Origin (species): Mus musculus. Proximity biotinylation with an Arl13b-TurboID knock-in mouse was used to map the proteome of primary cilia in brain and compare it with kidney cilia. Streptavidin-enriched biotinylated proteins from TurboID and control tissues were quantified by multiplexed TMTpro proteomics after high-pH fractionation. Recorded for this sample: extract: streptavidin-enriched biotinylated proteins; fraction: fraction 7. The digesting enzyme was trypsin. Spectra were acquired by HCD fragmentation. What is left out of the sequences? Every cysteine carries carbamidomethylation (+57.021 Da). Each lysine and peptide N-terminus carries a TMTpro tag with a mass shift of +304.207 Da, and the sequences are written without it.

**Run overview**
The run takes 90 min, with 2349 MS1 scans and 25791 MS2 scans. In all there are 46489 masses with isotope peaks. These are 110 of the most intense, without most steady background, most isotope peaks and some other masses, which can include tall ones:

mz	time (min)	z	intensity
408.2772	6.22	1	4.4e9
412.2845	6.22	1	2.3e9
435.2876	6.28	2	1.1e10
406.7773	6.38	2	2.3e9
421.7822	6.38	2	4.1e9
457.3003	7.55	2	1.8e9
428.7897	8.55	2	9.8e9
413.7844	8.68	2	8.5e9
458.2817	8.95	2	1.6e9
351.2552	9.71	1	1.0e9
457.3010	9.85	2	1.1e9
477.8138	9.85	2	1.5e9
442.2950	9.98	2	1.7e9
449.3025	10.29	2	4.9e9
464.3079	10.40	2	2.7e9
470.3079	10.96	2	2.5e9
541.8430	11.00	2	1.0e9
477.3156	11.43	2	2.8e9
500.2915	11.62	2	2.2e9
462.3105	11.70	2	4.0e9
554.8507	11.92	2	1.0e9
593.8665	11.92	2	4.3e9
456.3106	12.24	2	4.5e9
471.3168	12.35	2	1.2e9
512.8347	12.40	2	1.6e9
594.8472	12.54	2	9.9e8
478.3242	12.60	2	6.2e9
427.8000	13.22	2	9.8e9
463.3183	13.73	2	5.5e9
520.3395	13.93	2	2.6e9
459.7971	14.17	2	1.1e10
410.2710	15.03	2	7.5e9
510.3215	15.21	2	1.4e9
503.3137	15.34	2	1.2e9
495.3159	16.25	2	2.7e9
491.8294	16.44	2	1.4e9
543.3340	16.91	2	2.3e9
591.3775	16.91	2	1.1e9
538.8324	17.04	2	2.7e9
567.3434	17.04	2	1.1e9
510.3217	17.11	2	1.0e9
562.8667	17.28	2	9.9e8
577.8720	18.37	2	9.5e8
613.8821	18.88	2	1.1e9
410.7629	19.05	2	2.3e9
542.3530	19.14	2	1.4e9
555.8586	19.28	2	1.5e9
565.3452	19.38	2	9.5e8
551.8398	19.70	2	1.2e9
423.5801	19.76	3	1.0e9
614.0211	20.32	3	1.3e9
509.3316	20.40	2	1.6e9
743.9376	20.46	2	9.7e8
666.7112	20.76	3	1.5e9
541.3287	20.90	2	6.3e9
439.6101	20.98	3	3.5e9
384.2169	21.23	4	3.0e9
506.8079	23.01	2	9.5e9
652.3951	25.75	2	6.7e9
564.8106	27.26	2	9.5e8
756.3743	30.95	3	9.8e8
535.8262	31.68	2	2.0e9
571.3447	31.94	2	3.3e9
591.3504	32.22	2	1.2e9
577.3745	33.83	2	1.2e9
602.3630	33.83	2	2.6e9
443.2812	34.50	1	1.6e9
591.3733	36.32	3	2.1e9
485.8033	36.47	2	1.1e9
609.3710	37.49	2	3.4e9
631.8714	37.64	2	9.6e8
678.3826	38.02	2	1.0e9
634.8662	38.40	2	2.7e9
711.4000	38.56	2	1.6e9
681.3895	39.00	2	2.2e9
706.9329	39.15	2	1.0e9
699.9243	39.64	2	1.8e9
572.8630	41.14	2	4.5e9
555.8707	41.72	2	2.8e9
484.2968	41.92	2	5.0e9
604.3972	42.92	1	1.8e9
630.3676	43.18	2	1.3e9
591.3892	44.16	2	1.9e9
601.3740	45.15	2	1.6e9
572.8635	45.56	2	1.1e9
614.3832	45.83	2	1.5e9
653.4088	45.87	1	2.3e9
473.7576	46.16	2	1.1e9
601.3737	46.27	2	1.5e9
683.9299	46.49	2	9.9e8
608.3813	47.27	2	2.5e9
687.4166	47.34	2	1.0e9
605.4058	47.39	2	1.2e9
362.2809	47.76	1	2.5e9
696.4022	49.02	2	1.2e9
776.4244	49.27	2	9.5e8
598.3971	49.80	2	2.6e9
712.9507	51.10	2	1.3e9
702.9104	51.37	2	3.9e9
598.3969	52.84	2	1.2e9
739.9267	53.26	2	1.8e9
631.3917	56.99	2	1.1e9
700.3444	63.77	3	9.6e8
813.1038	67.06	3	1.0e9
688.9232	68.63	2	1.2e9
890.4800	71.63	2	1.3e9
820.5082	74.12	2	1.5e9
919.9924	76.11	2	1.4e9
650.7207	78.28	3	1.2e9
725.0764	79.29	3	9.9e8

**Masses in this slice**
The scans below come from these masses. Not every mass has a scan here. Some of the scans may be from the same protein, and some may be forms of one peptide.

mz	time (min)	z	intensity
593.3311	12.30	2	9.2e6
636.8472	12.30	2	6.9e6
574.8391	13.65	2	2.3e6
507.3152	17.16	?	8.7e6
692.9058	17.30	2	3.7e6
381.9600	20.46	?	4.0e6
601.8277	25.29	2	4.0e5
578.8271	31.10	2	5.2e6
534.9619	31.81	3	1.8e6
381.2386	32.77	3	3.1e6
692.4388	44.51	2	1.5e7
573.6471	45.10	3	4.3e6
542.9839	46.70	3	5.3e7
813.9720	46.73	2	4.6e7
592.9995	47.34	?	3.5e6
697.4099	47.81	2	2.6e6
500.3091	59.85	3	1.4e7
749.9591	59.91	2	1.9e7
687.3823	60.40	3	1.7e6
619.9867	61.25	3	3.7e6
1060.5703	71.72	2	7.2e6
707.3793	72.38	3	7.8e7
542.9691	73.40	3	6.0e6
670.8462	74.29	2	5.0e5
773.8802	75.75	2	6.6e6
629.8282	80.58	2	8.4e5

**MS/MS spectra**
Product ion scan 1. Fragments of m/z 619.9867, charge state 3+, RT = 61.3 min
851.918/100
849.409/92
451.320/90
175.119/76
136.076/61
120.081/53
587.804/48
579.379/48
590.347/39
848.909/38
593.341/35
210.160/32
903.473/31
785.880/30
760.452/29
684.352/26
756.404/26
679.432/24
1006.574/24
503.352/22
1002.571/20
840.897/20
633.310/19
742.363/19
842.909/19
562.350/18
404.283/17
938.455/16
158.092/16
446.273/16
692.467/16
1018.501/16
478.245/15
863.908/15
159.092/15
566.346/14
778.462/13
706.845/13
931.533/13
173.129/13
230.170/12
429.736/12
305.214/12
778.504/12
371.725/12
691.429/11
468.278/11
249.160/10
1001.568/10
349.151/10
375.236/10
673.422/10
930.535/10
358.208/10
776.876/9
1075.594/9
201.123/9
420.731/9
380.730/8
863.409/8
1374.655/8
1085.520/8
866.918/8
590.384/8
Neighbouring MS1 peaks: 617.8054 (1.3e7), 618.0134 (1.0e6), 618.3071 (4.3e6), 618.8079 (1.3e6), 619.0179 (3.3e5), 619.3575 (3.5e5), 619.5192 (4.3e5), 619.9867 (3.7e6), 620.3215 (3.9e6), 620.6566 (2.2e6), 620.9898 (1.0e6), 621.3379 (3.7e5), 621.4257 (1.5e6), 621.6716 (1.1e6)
Proposed sequence: YTDRDFYFASIR (secure)
Source protein: Predicted gene, 55359 (Gm55359, A0A2I3BQS8)
Peak identities:
* 175.119 = y1
* 136.076 = immonium Y
* 120.081 = immonium F
* 587.804 = y9^2
* 593.341 = y5
* 903.473 = y7
* 785.880 = b10^2
* 684.352 = b3
* 756.404 = y6
* 633.310 = b7^2
* 742.363 = b9^2
* 938.455 = b5-17
* 158.092 = y1-17
* 446.273 = y4
* 1018.501 = y8
* 478.245 = b5^2
* 706.845 = b8^2
* 305.214 = intact tag
* 468.278 = b1
* 375.236 = y3
* 358.208 = y3-17
* 776.876 = b10-18^2
* 420.731 = b4^2
* 1085.520 = b6-17

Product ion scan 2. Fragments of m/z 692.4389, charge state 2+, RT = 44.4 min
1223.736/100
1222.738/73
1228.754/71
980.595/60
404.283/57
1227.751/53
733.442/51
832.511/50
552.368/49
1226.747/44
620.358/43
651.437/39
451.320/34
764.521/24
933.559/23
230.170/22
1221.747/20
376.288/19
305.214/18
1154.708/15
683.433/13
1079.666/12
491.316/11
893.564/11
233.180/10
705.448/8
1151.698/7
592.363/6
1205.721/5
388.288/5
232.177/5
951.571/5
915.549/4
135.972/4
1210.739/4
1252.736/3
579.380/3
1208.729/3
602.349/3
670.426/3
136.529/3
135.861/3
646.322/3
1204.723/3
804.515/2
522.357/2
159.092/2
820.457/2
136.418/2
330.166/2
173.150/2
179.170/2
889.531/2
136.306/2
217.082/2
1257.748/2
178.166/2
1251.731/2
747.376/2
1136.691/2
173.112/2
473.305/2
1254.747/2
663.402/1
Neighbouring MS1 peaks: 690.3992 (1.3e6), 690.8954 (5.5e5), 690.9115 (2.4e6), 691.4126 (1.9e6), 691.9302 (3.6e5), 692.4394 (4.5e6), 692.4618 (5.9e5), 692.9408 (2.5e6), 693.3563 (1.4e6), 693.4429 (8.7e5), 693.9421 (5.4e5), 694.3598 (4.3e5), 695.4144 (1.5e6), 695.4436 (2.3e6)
Proposed sequence: VSEIVTK (secure)
Source protein: Heat shock 70 kDa protein 4L (Hspa4l, P48722)
Peak identities:
* 980.595 = y6
* 404.283 = b1
* 733.442 = b4
* 832.511 = b5
* 552.368 = y2
* 620.358 = b3
* 651.437 = y3
* 451.320 = y1
* 764.521 = y4
* 933.559 = b6
* 376.288 = a1
* 305.214 = intact tag
* 683.433 = precursor-18^2
* 491.316 = b2
* 893.564 = y5
* 705.448 = a4
* 592.363 = a3
* 915.549 = b6-18
* 602.349 = b3-18
* 804.515 = a5
* 330.166 = int. SEI
* 217.082 = int. SE
* 473.305 = b2-18

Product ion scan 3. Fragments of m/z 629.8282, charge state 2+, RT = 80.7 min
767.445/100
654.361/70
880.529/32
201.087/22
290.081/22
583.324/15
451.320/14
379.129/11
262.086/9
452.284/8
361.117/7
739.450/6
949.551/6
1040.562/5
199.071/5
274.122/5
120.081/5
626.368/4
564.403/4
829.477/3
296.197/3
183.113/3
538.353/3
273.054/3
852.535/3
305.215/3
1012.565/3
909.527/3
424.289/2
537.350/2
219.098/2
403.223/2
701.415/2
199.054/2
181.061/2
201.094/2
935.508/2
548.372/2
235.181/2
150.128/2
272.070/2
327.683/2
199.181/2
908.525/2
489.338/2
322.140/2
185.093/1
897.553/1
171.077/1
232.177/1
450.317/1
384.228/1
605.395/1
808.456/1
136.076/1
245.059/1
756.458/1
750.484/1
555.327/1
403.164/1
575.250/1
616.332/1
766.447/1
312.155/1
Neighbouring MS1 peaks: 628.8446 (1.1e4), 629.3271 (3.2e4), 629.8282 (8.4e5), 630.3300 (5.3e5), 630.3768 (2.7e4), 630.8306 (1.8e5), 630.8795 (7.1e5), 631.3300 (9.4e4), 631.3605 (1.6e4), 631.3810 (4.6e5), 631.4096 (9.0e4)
Proposed sequence: FMALICEA (secure)
Source protein: Coronin-1A (Coro1a, O89053)
Peak identities:
* 767.445 = b4
* 654.361 = b3
* 880.529 = b5
* 201.087 = y2-18
* 290.081 = int. CE
* 583.324 = b2
* 379.129 = y3
* 262.086 = int. CE-28
* 452.284 = b1
* 361.117 = y3-18
* 739.450 = a4
* 1040.562 = b6
* 274.122 = int. IC
* 120.081 = immonium F
* 626.368 = a3
* 852.535 = a5
* 305.215 = intact tag
* 1012.565 = a6
* 424.289 = a1
* 219.098 = y2
* 272.070 = int. CE-18
* 555.327 = a2
* 403.164 = int. ICE

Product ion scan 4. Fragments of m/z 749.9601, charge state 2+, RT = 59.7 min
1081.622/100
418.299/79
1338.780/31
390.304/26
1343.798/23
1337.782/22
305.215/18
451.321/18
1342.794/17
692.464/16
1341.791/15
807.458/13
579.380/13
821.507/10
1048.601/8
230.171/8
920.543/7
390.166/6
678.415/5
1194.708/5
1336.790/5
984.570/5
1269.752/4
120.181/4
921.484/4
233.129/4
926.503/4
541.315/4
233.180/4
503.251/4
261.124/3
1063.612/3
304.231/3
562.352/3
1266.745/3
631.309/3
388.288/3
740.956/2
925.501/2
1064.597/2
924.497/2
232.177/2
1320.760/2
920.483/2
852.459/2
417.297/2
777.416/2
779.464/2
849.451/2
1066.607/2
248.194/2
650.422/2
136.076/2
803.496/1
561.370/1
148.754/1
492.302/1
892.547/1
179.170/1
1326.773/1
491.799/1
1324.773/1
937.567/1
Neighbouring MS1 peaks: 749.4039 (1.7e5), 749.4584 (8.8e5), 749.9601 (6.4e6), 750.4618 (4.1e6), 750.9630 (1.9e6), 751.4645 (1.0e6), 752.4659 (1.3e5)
Proposed sequence: LPYELQK (secure)
Source protein: Heat shock 70 kDa protein 4L (Hspa4l, P48722)
Peak identities:
* 1081.622 = y6
* 418.299 = b1
* 390.304 = a1
* 305.215 = intact tag
* 451.321 = y1
* 692.464 = y3
* 807.458 = b4
* 579.380 = y2
* 821.507 = y4
* 1048.601 = b6
* 920.543 = b5
* 390.166 = int. PYE
* 678.415 = b3
* 984.570 = y5
* 233.129 = int. PY-28
* 541.315 = y6^2
* 503.251 = int. PYEL
* 261.124 = int. PY
* 1063.612 = y6-18
* 562.352 = y2-17
* 631.309 = int. PYELQ
* 740.956 = precursor-18^2
* 1064.597 = y6-17
* 779.464 = a4
* 650.422 = a3
* 136.076 = immonium Y
* 803.496 = y4-18
* 561.370 = y2-18
* 892.547 = a5

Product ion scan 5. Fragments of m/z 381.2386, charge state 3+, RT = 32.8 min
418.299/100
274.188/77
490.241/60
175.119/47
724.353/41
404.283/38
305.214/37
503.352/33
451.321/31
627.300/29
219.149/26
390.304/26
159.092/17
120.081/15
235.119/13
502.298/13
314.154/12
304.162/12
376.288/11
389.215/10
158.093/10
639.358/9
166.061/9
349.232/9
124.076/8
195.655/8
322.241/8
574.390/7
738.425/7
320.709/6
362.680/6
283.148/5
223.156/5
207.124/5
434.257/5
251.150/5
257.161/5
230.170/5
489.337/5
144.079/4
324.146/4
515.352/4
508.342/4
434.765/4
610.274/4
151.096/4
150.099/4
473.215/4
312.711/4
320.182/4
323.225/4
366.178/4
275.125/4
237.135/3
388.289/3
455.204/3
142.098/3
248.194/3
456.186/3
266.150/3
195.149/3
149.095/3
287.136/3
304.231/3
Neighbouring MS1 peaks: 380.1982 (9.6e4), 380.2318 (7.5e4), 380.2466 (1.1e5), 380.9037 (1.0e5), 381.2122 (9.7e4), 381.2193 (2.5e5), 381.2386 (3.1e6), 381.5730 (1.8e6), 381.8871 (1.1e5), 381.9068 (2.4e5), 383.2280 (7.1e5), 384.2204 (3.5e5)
Proposed sequence: VVHLDVR (secure)
Source protein: Apoptosis-inducing factor 1, mitochondrial (Aifm1, Q9Z0X1)
Peak identities:
* 274.188 = y2
* 175.119 = y1
* 404.283 = b1
* 305.214 = intact tag
* 503.352 = b2
* 502.298 = y4
* 376.288 = a1
* 389.215 = y3
* 158.093 = y1-17
* 639.358 = y5
* 738.425 = y6
* 320.709 = b3^2
* 257.161 = y2-17
* 434.765 = b5^2
* 320.182 = y5^2
* 366.178 = int. HLD

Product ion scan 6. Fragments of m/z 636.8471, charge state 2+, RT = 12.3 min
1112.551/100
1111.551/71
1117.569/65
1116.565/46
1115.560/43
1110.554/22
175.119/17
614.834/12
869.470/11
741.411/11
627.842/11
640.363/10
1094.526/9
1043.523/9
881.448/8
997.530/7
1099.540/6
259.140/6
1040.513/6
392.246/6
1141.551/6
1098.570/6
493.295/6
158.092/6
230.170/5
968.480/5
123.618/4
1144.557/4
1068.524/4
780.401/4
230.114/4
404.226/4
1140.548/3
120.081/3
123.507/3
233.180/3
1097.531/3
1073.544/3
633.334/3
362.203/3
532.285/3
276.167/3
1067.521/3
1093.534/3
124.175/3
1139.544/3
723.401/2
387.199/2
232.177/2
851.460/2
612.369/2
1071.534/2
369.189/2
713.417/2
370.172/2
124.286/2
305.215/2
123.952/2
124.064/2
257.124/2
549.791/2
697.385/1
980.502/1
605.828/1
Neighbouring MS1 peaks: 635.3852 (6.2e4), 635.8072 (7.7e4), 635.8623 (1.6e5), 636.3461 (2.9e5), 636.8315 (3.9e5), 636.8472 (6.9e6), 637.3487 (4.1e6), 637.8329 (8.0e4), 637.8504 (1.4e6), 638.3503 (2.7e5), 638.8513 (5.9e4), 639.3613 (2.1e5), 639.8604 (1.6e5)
Proposed sequence: STFTQQTR (secure)
Source protein: Dual specificity calcium/calmodulin-dependent 3',5'-cyclic nucleotide phosphodiesterase 1B (Pde1b, Q01065)
Peak identities:
* 175.119 = y1
* 869.470 = b5
* 741.411 = b4
* 627.842 = precursor-18^2
* 640.363 = b3
* 881.448 = y7
* 997.530 = b6
* 259.140 = y2-17
* 392.246 = b1
* 1098.570 = b7
* 493.295 = b2
* 158.092 = y1-17
* 780.401 = y6
* 404.226 = y3
* 120.081 = immonium F
* 633.334 = y5
* 532.285 = y4
* 276.167 = y2
* 723.401 = b4-18
* 387.199 = y3-17
* 851.460 = b5-18
* 612.369 = a3
* 713.417 = a4
* 305.215 = intact tag
* 980.502 = b6-17

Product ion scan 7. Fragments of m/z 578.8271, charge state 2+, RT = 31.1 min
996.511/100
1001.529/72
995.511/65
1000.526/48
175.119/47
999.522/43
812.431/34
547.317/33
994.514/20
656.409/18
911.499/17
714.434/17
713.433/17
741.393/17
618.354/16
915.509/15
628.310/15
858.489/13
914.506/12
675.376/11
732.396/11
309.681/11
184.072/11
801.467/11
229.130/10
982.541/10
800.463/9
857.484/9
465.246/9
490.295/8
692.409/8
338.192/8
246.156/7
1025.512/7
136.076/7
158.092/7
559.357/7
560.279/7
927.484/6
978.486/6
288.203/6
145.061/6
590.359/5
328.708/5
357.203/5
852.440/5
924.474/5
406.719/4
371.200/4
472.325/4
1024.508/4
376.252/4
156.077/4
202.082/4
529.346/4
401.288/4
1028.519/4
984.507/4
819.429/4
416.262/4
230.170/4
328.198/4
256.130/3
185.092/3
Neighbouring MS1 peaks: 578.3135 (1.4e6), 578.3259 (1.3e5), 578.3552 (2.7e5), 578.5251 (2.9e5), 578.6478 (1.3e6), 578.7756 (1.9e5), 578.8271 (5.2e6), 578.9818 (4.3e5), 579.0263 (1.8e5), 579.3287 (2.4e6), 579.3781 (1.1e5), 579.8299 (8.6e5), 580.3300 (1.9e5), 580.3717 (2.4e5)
Proposed sequence: CYIAVAR (secure)
Source protein: Heat shock 70 kDa protein 4L (Hspa4l, P48722) (or a close relative)
Peak identities:
* 175.119 = y1
* 812.431 = b4
* 911.499 = b5
* 741.393 = b3
* 628.310 = b2
* 229.130 = y2-17
* 982.541 = b6
* 465.246 = b1
* 692.409 = y6
* 338.192 = y6-17^2
* 246.156 = y2
* 136.076 = immonium Y
* 158.092 = y1-17
* 529.346 = y5
* 416.262 = y4
* 328.198 = y3-17

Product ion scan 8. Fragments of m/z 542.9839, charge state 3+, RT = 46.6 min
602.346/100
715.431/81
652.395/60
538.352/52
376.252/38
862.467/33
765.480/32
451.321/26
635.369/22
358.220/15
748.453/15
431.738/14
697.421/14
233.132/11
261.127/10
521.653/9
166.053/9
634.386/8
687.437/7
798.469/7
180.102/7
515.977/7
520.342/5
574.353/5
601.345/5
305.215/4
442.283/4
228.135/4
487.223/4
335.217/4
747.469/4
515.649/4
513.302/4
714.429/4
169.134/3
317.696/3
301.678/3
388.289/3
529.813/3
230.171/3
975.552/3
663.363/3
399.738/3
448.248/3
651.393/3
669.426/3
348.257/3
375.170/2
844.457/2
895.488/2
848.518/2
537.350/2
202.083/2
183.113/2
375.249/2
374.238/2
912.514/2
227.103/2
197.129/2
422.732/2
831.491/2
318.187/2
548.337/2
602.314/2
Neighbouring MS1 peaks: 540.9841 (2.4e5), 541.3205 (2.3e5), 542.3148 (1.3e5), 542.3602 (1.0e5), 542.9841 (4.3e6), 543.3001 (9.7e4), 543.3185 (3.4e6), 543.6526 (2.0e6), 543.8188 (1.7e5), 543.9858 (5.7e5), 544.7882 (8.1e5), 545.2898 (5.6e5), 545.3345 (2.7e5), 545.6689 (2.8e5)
Proposed sequence: APEIM[+15.9949]LNSK (secure)
Source protein: Mitogen-activated protein kinase 1 (Mapk1, P63085) (or a close relative)
Peak identities:
* 602.346 = b3
* 715.431 = b4
* 652.395 = y3
* 538.352 = y2
* 376.252 = b1
* 862.467 = b5
* 765.480 = y4
* 451.321 = y1
* 635.369 = y3-17
* 748.453 = y4-17
* 697.421 = b4-18
* 233.132 = int. IM[+15.9949]-28
* 261.127 = int. IM[+15.9949]
* 521.653 = precursor-64^3
* 634.386 = y3-18
* 687.437 = a4
* 798.469 = b5-64
* 520.342 = y2-18
* 574.353 = a3
* 305.215 = intact tag
* 228.135 = int. LN
* 487.223 = int. PEIM[+15.9949]
* 747.469 = y4-18
* 513.302 = y6^2
* 317.696 = y3-18^2
* 975.552 = b6
* 448.248 = y5-17^2
* 348.257 = a1
* 375.170 = int. M[+15.9949]LN
* 844.457 = b5-18
* 895.488 = y5-17
* 848.518 = y5-64
* 202.083 = int. NS
* 374.238 = y4-18^2
* 912.514 = y5
* 227.103 = int. PE
* 318.187 = y3-17^2

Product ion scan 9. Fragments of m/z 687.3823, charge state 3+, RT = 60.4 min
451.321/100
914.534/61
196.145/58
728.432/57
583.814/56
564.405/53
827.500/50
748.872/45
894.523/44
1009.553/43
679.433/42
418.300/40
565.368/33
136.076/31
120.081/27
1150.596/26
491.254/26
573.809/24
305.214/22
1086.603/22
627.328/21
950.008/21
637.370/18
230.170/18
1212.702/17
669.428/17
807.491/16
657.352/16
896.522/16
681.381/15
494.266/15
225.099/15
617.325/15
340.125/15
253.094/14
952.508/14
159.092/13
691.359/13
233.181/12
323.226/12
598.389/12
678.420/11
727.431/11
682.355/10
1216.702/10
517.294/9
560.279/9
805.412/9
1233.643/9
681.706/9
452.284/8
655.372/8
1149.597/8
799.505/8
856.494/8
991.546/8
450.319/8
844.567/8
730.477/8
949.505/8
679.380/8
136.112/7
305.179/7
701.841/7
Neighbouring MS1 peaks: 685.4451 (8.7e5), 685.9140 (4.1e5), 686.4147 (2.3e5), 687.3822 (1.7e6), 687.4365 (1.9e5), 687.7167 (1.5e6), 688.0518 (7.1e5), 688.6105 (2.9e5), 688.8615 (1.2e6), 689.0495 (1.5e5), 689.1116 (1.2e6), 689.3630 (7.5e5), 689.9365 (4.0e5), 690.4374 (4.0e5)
Proposed sequence: IFYVSHDSQDLK (secure)
Source protein: Carboxyl-terminal PDZ ligand of neuronal nitric oxide synthase protein (Nos1ap, Q9D3A8)
Peak identities:
* 451.321 = y1
* 914.534 = b5
* 728.432 = b3
* 583.814 = b7^2
* 564.405 = y2
* 827.500 = b4
* 748.872 = b10^2
* 894.523 = y5
* 1009.553 = y6
* 679.433 = y3
* 418.300 = b1
* 565.368 = b2
* 136.076 = immonium Y
* 120.081 = immonium F
* 573.809 = y7^2
* 305.214 = intact tag
* 627.328 = b8^2
* 807.491 = y4
* 896.522 = b5-18
* 681.381 = precursor-18^3
* 225.099 = int. SH
* 617.325 = y8^2
* 340.125 = int. SHD
* 253.094 = int. HD
* 691.359 = b9^2
* 682.355 = b9-18^2
* 517.294 = b6-18^2
* 805.412 = b11^2
* 1233.643 = y8
* 681.706 = precursor-17^3
* 799.505 = a4
* 991.546 = y6-18

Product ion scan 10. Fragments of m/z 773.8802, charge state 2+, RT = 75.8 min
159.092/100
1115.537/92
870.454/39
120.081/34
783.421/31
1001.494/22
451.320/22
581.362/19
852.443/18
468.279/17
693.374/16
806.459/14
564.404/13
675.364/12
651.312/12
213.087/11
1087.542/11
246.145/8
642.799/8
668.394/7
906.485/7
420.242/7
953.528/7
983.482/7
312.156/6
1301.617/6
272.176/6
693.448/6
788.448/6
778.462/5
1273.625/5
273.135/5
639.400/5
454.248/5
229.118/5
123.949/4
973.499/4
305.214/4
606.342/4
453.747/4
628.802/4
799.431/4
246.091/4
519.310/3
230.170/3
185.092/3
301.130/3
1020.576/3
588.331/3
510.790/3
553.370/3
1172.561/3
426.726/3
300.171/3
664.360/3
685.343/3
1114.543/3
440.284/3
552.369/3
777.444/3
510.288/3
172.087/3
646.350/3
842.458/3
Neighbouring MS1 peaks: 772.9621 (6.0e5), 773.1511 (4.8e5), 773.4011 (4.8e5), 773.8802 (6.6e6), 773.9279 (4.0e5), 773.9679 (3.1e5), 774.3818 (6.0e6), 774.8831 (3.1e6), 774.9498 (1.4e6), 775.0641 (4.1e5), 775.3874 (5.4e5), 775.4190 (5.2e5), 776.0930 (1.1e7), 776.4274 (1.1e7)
Proposed sequence: YISDSMNWLN (secure)
Source protein: Heat shock 70 kDa protein 4L (Hspa4l, P48722)
Peak identities:
* 159.092 = immonium W
* 1115.537 = b7
* 870.454 = b5
* 783.421 = b4
* 1001.494 = b6
* 581.362 = b2
* 852.443 = b5-18
* 468.279 = b1
* 1087.542 = a7
* 246.145 = y2
* 668.394 = b3
* 983.482 = b6-18
* 1301.617 = b8
* 272.176 = int. WL-28
* 1273.625 = a8
* 273.135 = int. NW-28
* 229.118 = y2-17
* 973.499 = a6
* 305.214 = intact tag
* 246.091 = int. MN
* 301.130 = int. NW
* 553.370 = a2
* 300.171 = int. WL
* 440.284 = a1
* 842.458 = a5

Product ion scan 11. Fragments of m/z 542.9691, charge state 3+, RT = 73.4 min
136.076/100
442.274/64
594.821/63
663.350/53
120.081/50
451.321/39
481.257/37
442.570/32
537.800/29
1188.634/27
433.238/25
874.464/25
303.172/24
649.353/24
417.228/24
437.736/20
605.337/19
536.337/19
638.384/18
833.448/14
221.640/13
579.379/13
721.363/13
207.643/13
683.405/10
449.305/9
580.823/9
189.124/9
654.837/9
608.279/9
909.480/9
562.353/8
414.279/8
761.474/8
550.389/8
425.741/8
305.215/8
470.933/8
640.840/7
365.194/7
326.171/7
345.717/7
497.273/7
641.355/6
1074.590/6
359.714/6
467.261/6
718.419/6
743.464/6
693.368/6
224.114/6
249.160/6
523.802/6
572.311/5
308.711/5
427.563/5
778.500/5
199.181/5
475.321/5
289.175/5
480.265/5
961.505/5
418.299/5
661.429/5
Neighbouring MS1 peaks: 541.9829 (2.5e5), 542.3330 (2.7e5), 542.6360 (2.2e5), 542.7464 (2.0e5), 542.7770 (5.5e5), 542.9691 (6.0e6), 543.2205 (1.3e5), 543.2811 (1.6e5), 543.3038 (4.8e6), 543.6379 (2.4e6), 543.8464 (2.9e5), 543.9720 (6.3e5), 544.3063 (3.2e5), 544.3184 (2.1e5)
Proposed sequence: HYLDQLNHILG (secure)
Source protein: Mitogen-activated protein kinase 1 (Mapk1, P63085) (or a close relative)
Peak identities:
* 136.076 = immonium Y
* 442.274 = b1
* 594.821 = b7^2
* 663.350 = b8^2
* 481.257 = b5^2
* 537.800 = b6^2
* 1188.634 = b7
* 303.172 = b2^2
* 417.228 = b4^2
* 605.337 = b2
* 833.448 = b4
* 221.640 = b1^2
* 189.124 = y2
* 654.837 = b8-17^2
* 909.480 = y8
* 414.279 = a1
* 305.215 = intact tag
* 365.194 = int. LNH
* 1074.590 = b6
* 359.714 = b3^2
* 718.419 = b3
* 961.505 = b5

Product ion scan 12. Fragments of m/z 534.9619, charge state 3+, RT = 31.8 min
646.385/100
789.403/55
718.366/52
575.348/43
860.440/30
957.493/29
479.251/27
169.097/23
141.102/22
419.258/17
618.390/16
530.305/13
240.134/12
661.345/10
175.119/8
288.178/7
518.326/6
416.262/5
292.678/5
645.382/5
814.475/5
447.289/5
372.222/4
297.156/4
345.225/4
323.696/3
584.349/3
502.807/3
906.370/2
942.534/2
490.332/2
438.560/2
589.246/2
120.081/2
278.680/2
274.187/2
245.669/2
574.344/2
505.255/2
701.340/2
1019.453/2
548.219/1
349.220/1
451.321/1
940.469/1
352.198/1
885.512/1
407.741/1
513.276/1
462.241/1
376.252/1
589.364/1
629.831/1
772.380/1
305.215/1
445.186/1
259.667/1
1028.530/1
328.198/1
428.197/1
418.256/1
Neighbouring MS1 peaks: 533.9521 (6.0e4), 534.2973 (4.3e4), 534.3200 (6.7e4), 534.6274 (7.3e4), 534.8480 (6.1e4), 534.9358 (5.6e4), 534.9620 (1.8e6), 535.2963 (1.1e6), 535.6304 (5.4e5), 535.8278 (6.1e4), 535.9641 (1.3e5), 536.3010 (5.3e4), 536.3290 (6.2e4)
Proposed sequence: NVGAPAAGMNAAVR (secure)
Source protein: ATP-dependent 6-phosphofructokinase, muscle type (Pfkm, P47857) (or a close relative)
Peak identities:
* 646.385 = b4
* 789.403 = y8
* 718.366 = y7
* 575.348 = b3
* 860.440 = y9
* 957.493 = y10
* 479.251 = y10^2
* 169.097 = int. AP
* 141.102 = int. AP-28
* 419.258 = b1
* 618.390 = a4
* 530.305 = y5
* 240.134 = int. APA
* 661.345 = y6
* 175.119 = y1
* 518.326 = b2
* 416.262 = y4
* 814.475 = b6
* 297.156 = int. GAPA
* 345.225 = y3
* 942.534 = b8
* 490.332 = a2
* 274.187 = y2
* 701.340 = y7-17
* 940.469 = y10-17
* 885.512 = b7
* 513.276 = y5-17
* 772.380 = y8-17
* 305.215 = intact tag
* 1028.530 = y11
* 328.198 = y3-17
* 428.197 = int. PAAGM

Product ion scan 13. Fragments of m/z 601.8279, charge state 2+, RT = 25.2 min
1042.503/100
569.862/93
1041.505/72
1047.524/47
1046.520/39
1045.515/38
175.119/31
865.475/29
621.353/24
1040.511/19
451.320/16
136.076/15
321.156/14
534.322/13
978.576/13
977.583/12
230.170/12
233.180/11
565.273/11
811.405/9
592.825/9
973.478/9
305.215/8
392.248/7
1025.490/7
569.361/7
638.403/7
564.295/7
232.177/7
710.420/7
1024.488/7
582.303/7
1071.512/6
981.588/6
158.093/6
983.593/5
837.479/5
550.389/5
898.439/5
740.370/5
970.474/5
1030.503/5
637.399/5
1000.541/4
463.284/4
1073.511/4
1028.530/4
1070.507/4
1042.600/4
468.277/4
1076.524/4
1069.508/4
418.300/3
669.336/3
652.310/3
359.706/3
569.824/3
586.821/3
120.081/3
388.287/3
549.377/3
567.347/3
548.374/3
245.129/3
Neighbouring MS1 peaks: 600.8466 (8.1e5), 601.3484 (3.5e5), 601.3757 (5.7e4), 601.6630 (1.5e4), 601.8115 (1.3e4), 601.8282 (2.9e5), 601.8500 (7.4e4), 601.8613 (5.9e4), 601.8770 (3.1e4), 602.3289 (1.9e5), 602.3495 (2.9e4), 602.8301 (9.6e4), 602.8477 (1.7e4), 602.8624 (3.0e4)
Proposed sequence: SAASPFYR (secure)
Source protein: Glutamate--cysteine ligase catalytic subunit (Gclc, P97494)
Peak identities:
* 175.119 = y1
* 865.475 = b6
* 621.353 = b4
* 136.076 = immonium Y
* 321.156 = y2-17
* 534.322 = b3
* 565.273 = y4-17
* 811.405 = y7
* 592.825 = precursor-18^2
* 305.215 = intact tag
* 392.248 = b1
* 564.295 = y4-18
* 582.303 = y4
* 158.093 = y1-17
* 837.479 = a6
* 740.370 = y6
* 1000.541 = a7
* 463.284 = b2
* 1028.530 = b7
* 669.336 = y5
* 652.310 = y5-17
* 120.081 = immonium F

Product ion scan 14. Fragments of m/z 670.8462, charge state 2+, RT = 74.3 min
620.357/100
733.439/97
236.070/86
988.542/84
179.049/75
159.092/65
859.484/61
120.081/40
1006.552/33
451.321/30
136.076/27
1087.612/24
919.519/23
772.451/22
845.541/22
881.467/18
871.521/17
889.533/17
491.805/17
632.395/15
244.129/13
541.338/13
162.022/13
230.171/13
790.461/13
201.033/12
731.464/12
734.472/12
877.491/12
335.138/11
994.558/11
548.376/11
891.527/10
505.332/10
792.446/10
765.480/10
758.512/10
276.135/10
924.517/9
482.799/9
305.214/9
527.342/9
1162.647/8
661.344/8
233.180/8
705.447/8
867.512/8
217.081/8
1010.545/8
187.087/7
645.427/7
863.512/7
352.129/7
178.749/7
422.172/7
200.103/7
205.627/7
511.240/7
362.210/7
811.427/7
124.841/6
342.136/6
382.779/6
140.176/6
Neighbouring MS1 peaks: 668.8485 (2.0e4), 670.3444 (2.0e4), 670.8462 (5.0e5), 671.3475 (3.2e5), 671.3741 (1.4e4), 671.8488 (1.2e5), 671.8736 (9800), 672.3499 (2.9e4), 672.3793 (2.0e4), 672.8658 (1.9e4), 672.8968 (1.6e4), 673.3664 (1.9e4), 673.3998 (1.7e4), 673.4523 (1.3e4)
Proposed sequence: SIDIWSVGC (secure)
Source protein: Mitogen-activated protein kinase 1 (Mapk1, P63085) (or a close relative)
Peak identities:
* 620.357 = b3
* 733.439 = b4
* 236.070 = y2
* 988.542 = b6-18
* 179.049 = y1
* 159.092 = immonium W
* 1006.552 = b6
* 1087.612 = b7-18
* 919.519 = b5
* 244.129 = int. SVG
* 335.138 = y3
* 891.527 = a5
* 505.332 = b2
* 305.214 = intact tag
* 1162.647 = b8
* 705.447 = a4
* 422.172 = y4

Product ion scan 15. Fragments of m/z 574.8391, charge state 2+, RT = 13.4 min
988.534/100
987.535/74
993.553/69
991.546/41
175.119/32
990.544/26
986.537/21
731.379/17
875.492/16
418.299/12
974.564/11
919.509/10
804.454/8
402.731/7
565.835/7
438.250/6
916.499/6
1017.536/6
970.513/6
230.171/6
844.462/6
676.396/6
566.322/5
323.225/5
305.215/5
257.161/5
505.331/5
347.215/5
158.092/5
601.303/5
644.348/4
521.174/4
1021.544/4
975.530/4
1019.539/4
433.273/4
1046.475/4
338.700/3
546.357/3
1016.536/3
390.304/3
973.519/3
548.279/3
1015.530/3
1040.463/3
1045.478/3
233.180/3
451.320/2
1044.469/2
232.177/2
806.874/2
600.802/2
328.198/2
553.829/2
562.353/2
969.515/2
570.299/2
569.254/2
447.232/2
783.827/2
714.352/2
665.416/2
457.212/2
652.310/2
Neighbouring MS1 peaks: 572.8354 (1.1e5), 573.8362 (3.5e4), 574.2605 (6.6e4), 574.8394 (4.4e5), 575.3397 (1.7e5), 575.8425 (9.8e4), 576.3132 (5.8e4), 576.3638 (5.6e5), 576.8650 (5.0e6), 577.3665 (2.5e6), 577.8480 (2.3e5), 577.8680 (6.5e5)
Proposed sequence: LSGNQAVR (secure)
Source protein: ATP-dependent 6-phosphofructokinase, muscle type (Pfkm, P47857)
Peak identities:
* 175.119 = y1
* 731.379 = y7
* 875.492 = b6
* 418.299 = b1
* 974.564 = b7
* 804.454 = b5
* 565.835 = precursor-18^2
* 676.396 = b4
* 566.322 = precursor-17^2
* 305.215 = intact tag
* 257.161 = y2-17
* 505.331 = b2
* 158.092 = y1-17
* 644.348 = y6
* 390.304 = a1
* 328.198 = y3-17
* 562.353 = b3
* 570.299 = y5-17
* 714.352 = y7-17

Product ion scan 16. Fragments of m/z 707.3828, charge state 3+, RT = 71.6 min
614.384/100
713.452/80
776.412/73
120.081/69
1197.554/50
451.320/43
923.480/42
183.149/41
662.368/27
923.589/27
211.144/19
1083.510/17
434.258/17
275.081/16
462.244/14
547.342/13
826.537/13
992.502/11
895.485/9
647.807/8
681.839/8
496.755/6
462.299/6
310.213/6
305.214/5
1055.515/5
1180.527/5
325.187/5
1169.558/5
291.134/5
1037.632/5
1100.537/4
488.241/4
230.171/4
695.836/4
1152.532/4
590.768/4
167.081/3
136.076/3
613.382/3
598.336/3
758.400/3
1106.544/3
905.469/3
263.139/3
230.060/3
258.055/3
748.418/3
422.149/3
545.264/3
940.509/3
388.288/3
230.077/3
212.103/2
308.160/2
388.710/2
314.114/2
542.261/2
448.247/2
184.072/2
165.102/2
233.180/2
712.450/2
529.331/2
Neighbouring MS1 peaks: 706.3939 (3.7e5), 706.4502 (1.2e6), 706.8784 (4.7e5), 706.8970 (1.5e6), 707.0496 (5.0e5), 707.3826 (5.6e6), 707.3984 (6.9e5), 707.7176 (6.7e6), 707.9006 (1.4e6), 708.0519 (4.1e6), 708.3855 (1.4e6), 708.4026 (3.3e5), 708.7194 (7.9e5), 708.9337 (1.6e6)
Proposed sequence: ELDNFCNPIVYK (secure)
Source protein: Heat shock 70 kDa protein 4L (Hspa4l, P48722)
Peak identities:
* 614.384 = y2
* 713.452 = y3
* 776.412 = b4
* 120.081 = immonium F
* 1197.554 = b7
* 451.320 = y1
* 923.480 = b5
* 183.149 = int. PI-28
* 662.368 = b3
* 923.589 = y5
* 211.144 = int. PI
* 1083.510 = b6
* 434.258 = b1
* 275.081 = int. CN
* 547.342 = b2
* 826.537 = y4
* 895.485 = a5
* 462.299 = y5^2
* 310.213 = int. PIV
* 305.214 = intact tag
* 1055.515 = a6
* 1180.527 = b7-17
* 325.187 = int. NPI
* 1169.558 = a7
* 1037.632 = y6
* 136.076 = immonium Y
* 758.400 = b4-18
* 905.469 = b5-18
* 263.139 = int. VY
* 748.418 = a4
* 422.149 = int. NFC
* 230.077 = int. DN
* 212.103 = int. NP
* 529.331 = b2-18

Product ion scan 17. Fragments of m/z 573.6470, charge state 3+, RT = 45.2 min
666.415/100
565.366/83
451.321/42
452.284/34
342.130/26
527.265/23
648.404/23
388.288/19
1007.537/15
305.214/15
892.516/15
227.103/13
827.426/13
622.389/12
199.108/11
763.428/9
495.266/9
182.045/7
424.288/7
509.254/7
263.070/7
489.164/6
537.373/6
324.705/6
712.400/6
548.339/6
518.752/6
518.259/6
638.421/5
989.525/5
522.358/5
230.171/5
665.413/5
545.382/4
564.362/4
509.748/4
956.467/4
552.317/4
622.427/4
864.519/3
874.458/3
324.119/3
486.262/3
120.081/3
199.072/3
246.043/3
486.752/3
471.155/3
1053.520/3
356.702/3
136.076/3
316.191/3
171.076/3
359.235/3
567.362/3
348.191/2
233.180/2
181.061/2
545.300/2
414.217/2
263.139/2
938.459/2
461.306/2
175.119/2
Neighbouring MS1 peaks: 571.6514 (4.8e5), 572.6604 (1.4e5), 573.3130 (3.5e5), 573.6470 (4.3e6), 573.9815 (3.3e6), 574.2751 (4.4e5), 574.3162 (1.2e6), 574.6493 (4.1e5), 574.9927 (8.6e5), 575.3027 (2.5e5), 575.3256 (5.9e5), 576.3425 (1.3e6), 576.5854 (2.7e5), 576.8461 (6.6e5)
Proposed sequence: FITPEDM[+15.9949]NK (secure)
Source protein: Heat shock 70 kDa protein 4L (Hspa4l, P48722)
Peak identities:
* 666.415 = b3
* 565.366 = b2
* 451.321 = y1
* 452.284 = b1
* 342.130 = int. PED
* 527.265 = y6^2
* 648.404 = b3-18
* 1007.537 = b6
* 305.214 = intact tag
* 892.516 = b5
* 227.103 = int. PE
* 827.426 = y4
* 199.108 = int. TP
* 763.428 = y4-64
* 495.266 = y6-64^2
* 424.288 = a1
* 263.070 = int. DM[+15.9949]
* 489.164 = int. PEDM[+15.9949]
* 537.373 = a2
* 324.705 = y3-64^2
* 712.400 = y3
* 548.339 = y2-17
* 518.752 = y6-17^2
* 518.259 = y6-18^2
* 638.421 = a3
* 989.525 = b6-18
* 956.467 = y5
* 552.317 = precursor-64^3
* 864.519 = a5
* 324.119 = int. PED-18
* 120.081 = immonium F
* 1053.520 = y6
* 356.702 = y3^2
* 348.191 = y3-17^2
* 414.217 = y4^2
* 938.459 = y5-18

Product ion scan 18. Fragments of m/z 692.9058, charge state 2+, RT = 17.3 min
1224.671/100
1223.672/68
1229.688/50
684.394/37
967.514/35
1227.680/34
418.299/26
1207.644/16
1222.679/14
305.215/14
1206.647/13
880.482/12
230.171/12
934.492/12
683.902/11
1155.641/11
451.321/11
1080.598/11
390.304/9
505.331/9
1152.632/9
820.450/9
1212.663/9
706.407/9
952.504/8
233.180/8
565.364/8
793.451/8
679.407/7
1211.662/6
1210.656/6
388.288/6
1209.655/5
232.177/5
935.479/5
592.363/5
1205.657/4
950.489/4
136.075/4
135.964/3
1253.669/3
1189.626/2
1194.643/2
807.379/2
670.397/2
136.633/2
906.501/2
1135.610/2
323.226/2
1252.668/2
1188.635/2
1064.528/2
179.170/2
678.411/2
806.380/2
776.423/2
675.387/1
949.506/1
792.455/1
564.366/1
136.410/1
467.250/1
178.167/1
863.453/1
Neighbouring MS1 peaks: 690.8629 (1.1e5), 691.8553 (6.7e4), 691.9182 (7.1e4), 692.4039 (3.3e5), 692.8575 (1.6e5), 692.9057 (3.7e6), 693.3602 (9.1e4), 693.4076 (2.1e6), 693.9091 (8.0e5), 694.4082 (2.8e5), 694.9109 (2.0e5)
Proposed sequence: LSSNNNK (secure)
Source protein: GB1/RHD3-type G domain-containing protein (Atl2, Q8BYP9)
Peak identities:
* 684.394 = precursor-17^2
* 967.514 = y6
* 418.299 = b1
* 305.215 = intact tag
* 880.482 = y5
* 934.492 = b6
* 683.902 = precursor-18^2
* 451.321 = y1
* 390.304 = a1
* 505.331 = b2
* 820.450 = b5
* 706.407 = b4
* 565.364 = y2
* 793.451 = y4
* 679.407 = y3
* 592.363 = b3
* 950.489 = y6-17
* 906.501 = a6
* 678.411 = a4
* 776.423 = y4-17
* 949.506 = y6-18
* 792.455 = a5
* 564.366 = a3
* 863.453 = y5-17

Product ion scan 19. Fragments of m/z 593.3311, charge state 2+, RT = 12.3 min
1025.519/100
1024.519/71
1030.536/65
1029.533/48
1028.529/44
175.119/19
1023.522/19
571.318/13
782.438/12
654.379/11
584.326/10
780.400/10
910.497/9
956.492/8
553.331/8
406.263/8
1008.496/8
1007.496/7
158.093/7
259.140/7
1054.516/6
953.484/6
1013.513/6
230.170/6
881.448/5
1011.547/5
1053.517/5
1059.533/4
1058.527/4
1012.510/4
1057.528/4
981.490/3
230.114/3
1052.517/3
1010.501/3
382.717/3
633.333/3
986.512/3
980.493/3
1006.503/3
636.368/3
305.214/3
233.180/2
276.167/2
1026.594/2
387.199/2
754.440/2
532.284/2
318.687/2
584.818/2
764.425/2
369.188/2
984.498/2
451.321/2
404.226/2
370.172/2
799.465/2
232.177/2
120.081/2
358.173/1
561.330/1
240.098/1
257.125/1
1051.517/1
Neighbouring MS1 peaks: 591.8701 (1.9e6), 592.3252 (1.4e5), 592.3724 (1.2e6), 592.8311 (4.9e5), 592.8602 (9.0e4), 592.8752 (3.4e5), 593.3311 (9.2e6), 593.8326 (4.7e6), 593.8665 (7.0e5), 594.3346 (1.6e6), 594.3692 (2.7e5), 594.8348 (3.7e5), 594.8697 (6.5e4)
Compared with scan 6, this peptide measures about 87.03 Da lighter. The two peak together, so the shorter may have broken off the longer in the ion source. The peaks in common include scan 6's y1, y2, y3, y4, y5 and y6. Shifted by that mass: that scan's b2 to 406.263 (b1 here), b3 to 553.331 (b2 here), b4 to 654.379 (b3 here), b5 to 782.438 (b4 here), b6 to 910.497 (b5 here).
Proposed sequence: TFTQQTR (secure)
Source protein: Dual specificity calcium/calmodulin-dependent 3',5'-cyclic nucleotide phosphodiesterase 1B (Pde1b, Q01065)
Peak identities:
* 175.119 = y1
* 782.438 = b4
* 654.379 = b3
* 584.326 = precursor-18^2
* 780.400 = y6
* 910.497 = b5
* 553.331 = b2
* 406.263 = b1
* 158.093 = y1-17
* 259.140 = y2-17
* 1011.547 = b6
* 633.333 = y5
* 636.368 = b3-18
* 305.214 = intact tag
* 276.167 = y2
* 387.199 = y3-17
* 754.440 = a4
* 532.284 = y4
* 584.818 = precursor-17^2
* 764.425 = b4-18
* 404.226 = y3
* 120.081 = immonium F
* 358.173 = int. TQQ

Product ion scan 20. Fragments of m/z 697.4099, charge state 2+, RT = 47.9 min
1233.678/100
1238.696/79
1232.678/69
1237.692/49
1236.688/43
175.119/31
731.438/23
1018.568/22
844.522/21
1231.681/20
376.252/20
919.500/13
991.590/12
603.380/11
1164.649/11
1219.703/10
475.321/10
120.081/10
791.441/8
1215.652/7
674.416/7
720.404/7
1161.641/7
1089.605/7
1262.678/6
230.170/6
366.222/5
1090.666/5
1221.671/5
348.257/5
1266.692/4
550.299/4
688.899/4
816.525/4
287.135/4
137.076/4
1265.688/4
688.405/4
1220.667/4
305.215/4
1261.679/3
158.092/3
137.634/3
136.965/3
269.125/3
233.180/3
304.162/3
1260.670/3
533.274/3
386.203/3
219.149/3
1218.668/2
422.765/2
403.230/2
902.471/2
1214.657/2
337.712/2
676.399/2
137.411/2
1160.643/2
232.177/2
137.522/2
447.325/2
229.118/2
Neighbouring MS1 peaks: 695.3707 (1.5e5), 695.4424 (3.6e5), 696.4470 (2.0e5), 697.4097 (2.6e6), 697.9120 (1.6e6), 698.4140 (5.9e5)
Proposed sequence: AVQAGIFVER (secure)
Source protein: Dual specificity calcium/calmodulin-dependent 3',5'-cyclic nucleotide phosphodiesterase 1B (Pde1b, Q01065) (or a close relative)
Peak identities:
* 175.119 = y1
* 731.438 = b5
* 1018.568 = y9
* 844.522 = b6
* 376.252 = b1
* 919.500 = y8
* 991.590 = b7
* 603.380 = b3
* 1219.703 = b9
* 475.321 = b2
* 120.081 = immonium F
* 791.441 = y7
* 674.416 = b4
* 720.404 = y6
* 1090.666 = b8
* 348.257 = a1
* 550.299 = y4
* 688.899 = precursor-17^2
* 816.525 = a6
* 287.135 = y2-17
* 688.405 = precursor-18^2
* 305.215 = intact tag
* 158.092 = y1-17
* 304.162 = y2
* 533.274 = y4-17
* 386.203 = y3-17
* 403.230 = y3
* 902.471 = y8-17
* 447.325 = a2

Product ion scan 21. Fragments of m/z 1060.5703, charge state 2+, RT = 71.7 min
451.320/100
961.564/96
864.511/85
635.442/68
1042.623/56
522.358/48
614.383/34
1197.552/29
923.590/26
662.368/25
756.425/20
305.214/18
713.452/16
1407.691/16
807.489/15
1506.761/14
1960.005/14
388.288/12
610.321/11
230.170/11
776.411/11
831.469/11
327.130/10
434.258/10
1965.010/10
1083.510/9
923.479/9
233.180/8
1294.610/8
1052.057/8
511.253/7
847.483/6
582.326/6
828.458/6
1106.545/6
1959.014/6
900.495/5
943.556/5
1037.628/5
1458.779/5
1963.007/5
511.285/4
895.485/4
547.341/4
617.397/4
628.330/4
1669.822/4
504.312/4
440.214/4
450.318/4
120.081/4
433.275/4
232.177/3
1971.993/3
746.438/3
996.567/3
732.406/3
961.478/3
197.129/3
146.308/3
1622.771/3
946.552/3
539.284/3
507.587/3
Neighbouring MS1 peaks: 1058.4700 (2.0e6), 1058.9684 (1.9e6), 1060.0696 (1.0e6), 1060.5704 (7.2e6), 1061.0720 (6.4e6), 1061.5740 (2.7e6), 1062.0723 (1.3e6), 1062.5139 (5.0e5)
Same neutral mass as scan 16, in a different charge state and at about the same time. Recurring here: that scan's b5, b6, b7, y1, y2, y3, y5 and y6.
Proposed sequence: ELDNFCNPIVYK (secure)
Source protein: Heat shock 70 kDa protein 4L (Hspa4l, P48722)
Peak identities:
* 451.320 = y1
* 614.383 = y2
* 1197.552 = b7
* 923.590 = y5
* 662.368 = b3
* 305.214 = intact tag
* 713.452 = y3
* 1407.691 = b9
* 1506.761 = b10
* 776.411 = b4
* 434.258 = b1
* 1083.510 = b6
* 923.479 = b5
* 1294.610 = b8
* 1052.057 = precursor-17^2
* 1037.628 = y6
* 1458.779 = y9
* 895.485 = a5
* 547.341 = b2
* 1669.822 = b11
* 120.081 = immonium F

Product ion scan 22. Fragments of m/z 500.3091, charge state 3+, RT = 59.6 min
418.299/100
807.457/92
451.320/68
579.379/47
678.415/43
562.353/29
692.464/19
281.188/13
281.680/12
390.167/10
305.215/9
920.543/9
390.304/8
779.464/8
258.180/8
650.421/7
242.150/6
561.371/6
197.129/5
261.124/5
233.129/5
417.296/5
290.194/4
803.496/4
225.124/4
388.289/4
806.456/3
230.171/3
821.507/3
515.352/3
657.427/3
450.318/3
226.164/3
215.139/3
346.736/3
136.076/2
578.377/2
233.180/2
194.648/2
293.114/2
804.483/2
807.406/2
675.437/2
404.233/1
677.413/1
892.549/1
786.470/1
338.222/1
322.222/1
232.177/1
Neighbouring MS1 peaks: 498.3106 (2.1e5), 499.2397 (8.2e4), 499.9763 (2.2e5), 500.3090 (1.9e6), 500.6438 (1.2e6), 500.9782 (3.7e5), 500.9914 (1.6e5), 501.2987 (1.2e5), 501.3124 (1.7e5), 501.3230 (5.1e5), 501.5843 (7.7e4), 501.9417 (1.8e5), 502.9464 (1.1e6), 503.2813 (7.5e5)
The same neutral mass as scan 4, in a different charge state and at about the same time. Recurring here: that scan's b1, b3, b4, b5, y1, y2, y3 and y4.
Proposed sequence: LPYELQK (secure)
Source protein: Heat shock 70 kDa protein 4L (Hspa4l, P48722)
Peak identities:
* 418.299 = b1
* 807.457 = b4
* 451.320 = y1
* 579.379 = y2
* 678.415 = b3
* 562.353 = y2-17
* 692.464 = y3
* 281.680 = y2-17^2
* 390.167 = int. PYE
* 305.215 = intact tag
* 920.543 = b5
* 390.304 = a1
* 779.464 = a4
* 650.421 = a3
* 242.150 = int. LQ
* 561.371 = y2-18
* 261.124 = int. PY
* 233.129 = int. PY-28
* 290.194 = y2^2
* 803.496 = y4-18
* 821.507 = y4
* 515.352 = b2
* 226.164 = y1^2
* 346.736 = y3^2
* 136.076 = immonium Y
* 293.114 = int. YE
* 804.483 = y4-17
* 675.437 = y3-17
* 892.549 = a5
* 338.222 = y3-17^2

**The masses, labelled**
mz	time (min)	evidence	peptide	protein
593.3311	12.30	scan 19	TFTQQTR	Pde1b
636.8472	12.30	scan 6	STFTQQTR	Pde1b
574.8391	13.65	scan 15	LSGNQAVR	Pfkm
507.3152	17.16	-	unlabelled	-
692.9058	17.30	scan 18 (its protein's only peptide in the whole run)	LSSNNNK	Atl2 (rests on one peptide)
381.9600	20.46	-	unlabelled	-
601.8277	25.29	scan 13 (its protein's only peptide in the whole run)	SAASPFYR	Gclc (rests on one peptide)
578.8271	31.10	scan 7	CYIAVAR	Hspa4l (or a close relative)
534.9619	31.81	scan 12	NVGAPAAGMNAAVR	Pfkm (or a close relative)
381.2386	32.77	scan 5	VVHLDVR	Aifm1
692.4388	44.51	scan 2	VSEIVTK	Hspa4l
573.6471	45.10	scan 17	FITPEDM[+15.9949]NK	Hspa4l
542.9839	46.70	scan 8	APEIM[+15.9949]LNSK	Mapk1 (or a close relative)
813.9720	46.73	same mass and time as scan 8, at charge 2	APEIM[+15.9949]LNSK	Mapk1 (or a close relative)
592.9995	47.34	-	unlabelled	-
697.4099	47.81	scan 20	AVQAGIFVER	Pde1b (or a close relative)
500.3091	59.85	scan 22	LPYELQK	Hspa4l
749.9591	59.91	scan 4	LPYELQK	Hspa4l
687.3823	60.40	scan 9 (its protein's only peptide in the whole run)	IFYVSHDSQDLK	Nos1ap (rests on one peptide)
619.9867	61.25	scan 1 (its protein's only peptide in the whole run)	YTDRDFYFASIR	Predicted gene, 55359 (A0A2I3BQS8) (rests on one peptide)
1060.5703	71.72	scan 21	ELDNFCNPIVYK	Hspa4l
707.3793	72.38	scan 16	ELDNFCNPIVYK	Hspa4l
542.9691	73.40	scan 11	HYLDQLNHILG	Mapk1 (or a close relative)
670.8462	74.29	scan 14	SIDIWSVGC	Mapk1 (or a close relative)
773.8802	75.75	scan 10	YISDSMNWLN	Hspa4l
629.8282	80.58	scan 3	FMALICEA	Coro1a

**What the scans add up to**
- Scans 2, 4, 7, 10, 16, 17, 21 and 22: 6 peptides of Heat shock 70 kDa protein 4L (Hspa4l, P48722). These scans cover residues 13-19, 87-93, 642-650, 740-749, 768-774 and 777-788 of its 838 residues. 1 of the peptides could also come from a close relative.
- Scans 6, 19 and 20: 3 peptides of Dual specificity calcium/calmodulin-dependent 3',5'-cyclic nucleotide phosphodiesterase 1B (Pde1b, Q01065). These scans cover residues 102-109 and 127-136 of its 535 residues. 1 of the peptides could also come from a close relative.
- Scans 8, 11 and 14: 3 peptides of Mitogen-activated protein kinase 1 (Mapk1, P63085). These scans cover residues 193-201, 206-214 and 230-240 of its 358 residues. Each could also come from a close relative.
- Scans 12 and 15: 2 peptides of ATP-dependent 6-phosphofructokinase, muscle type (Pfkm, P47857). These scans cover residues 338-345 and 407-420 of its 780 residues. 1 of the peptides could also come from a close relative.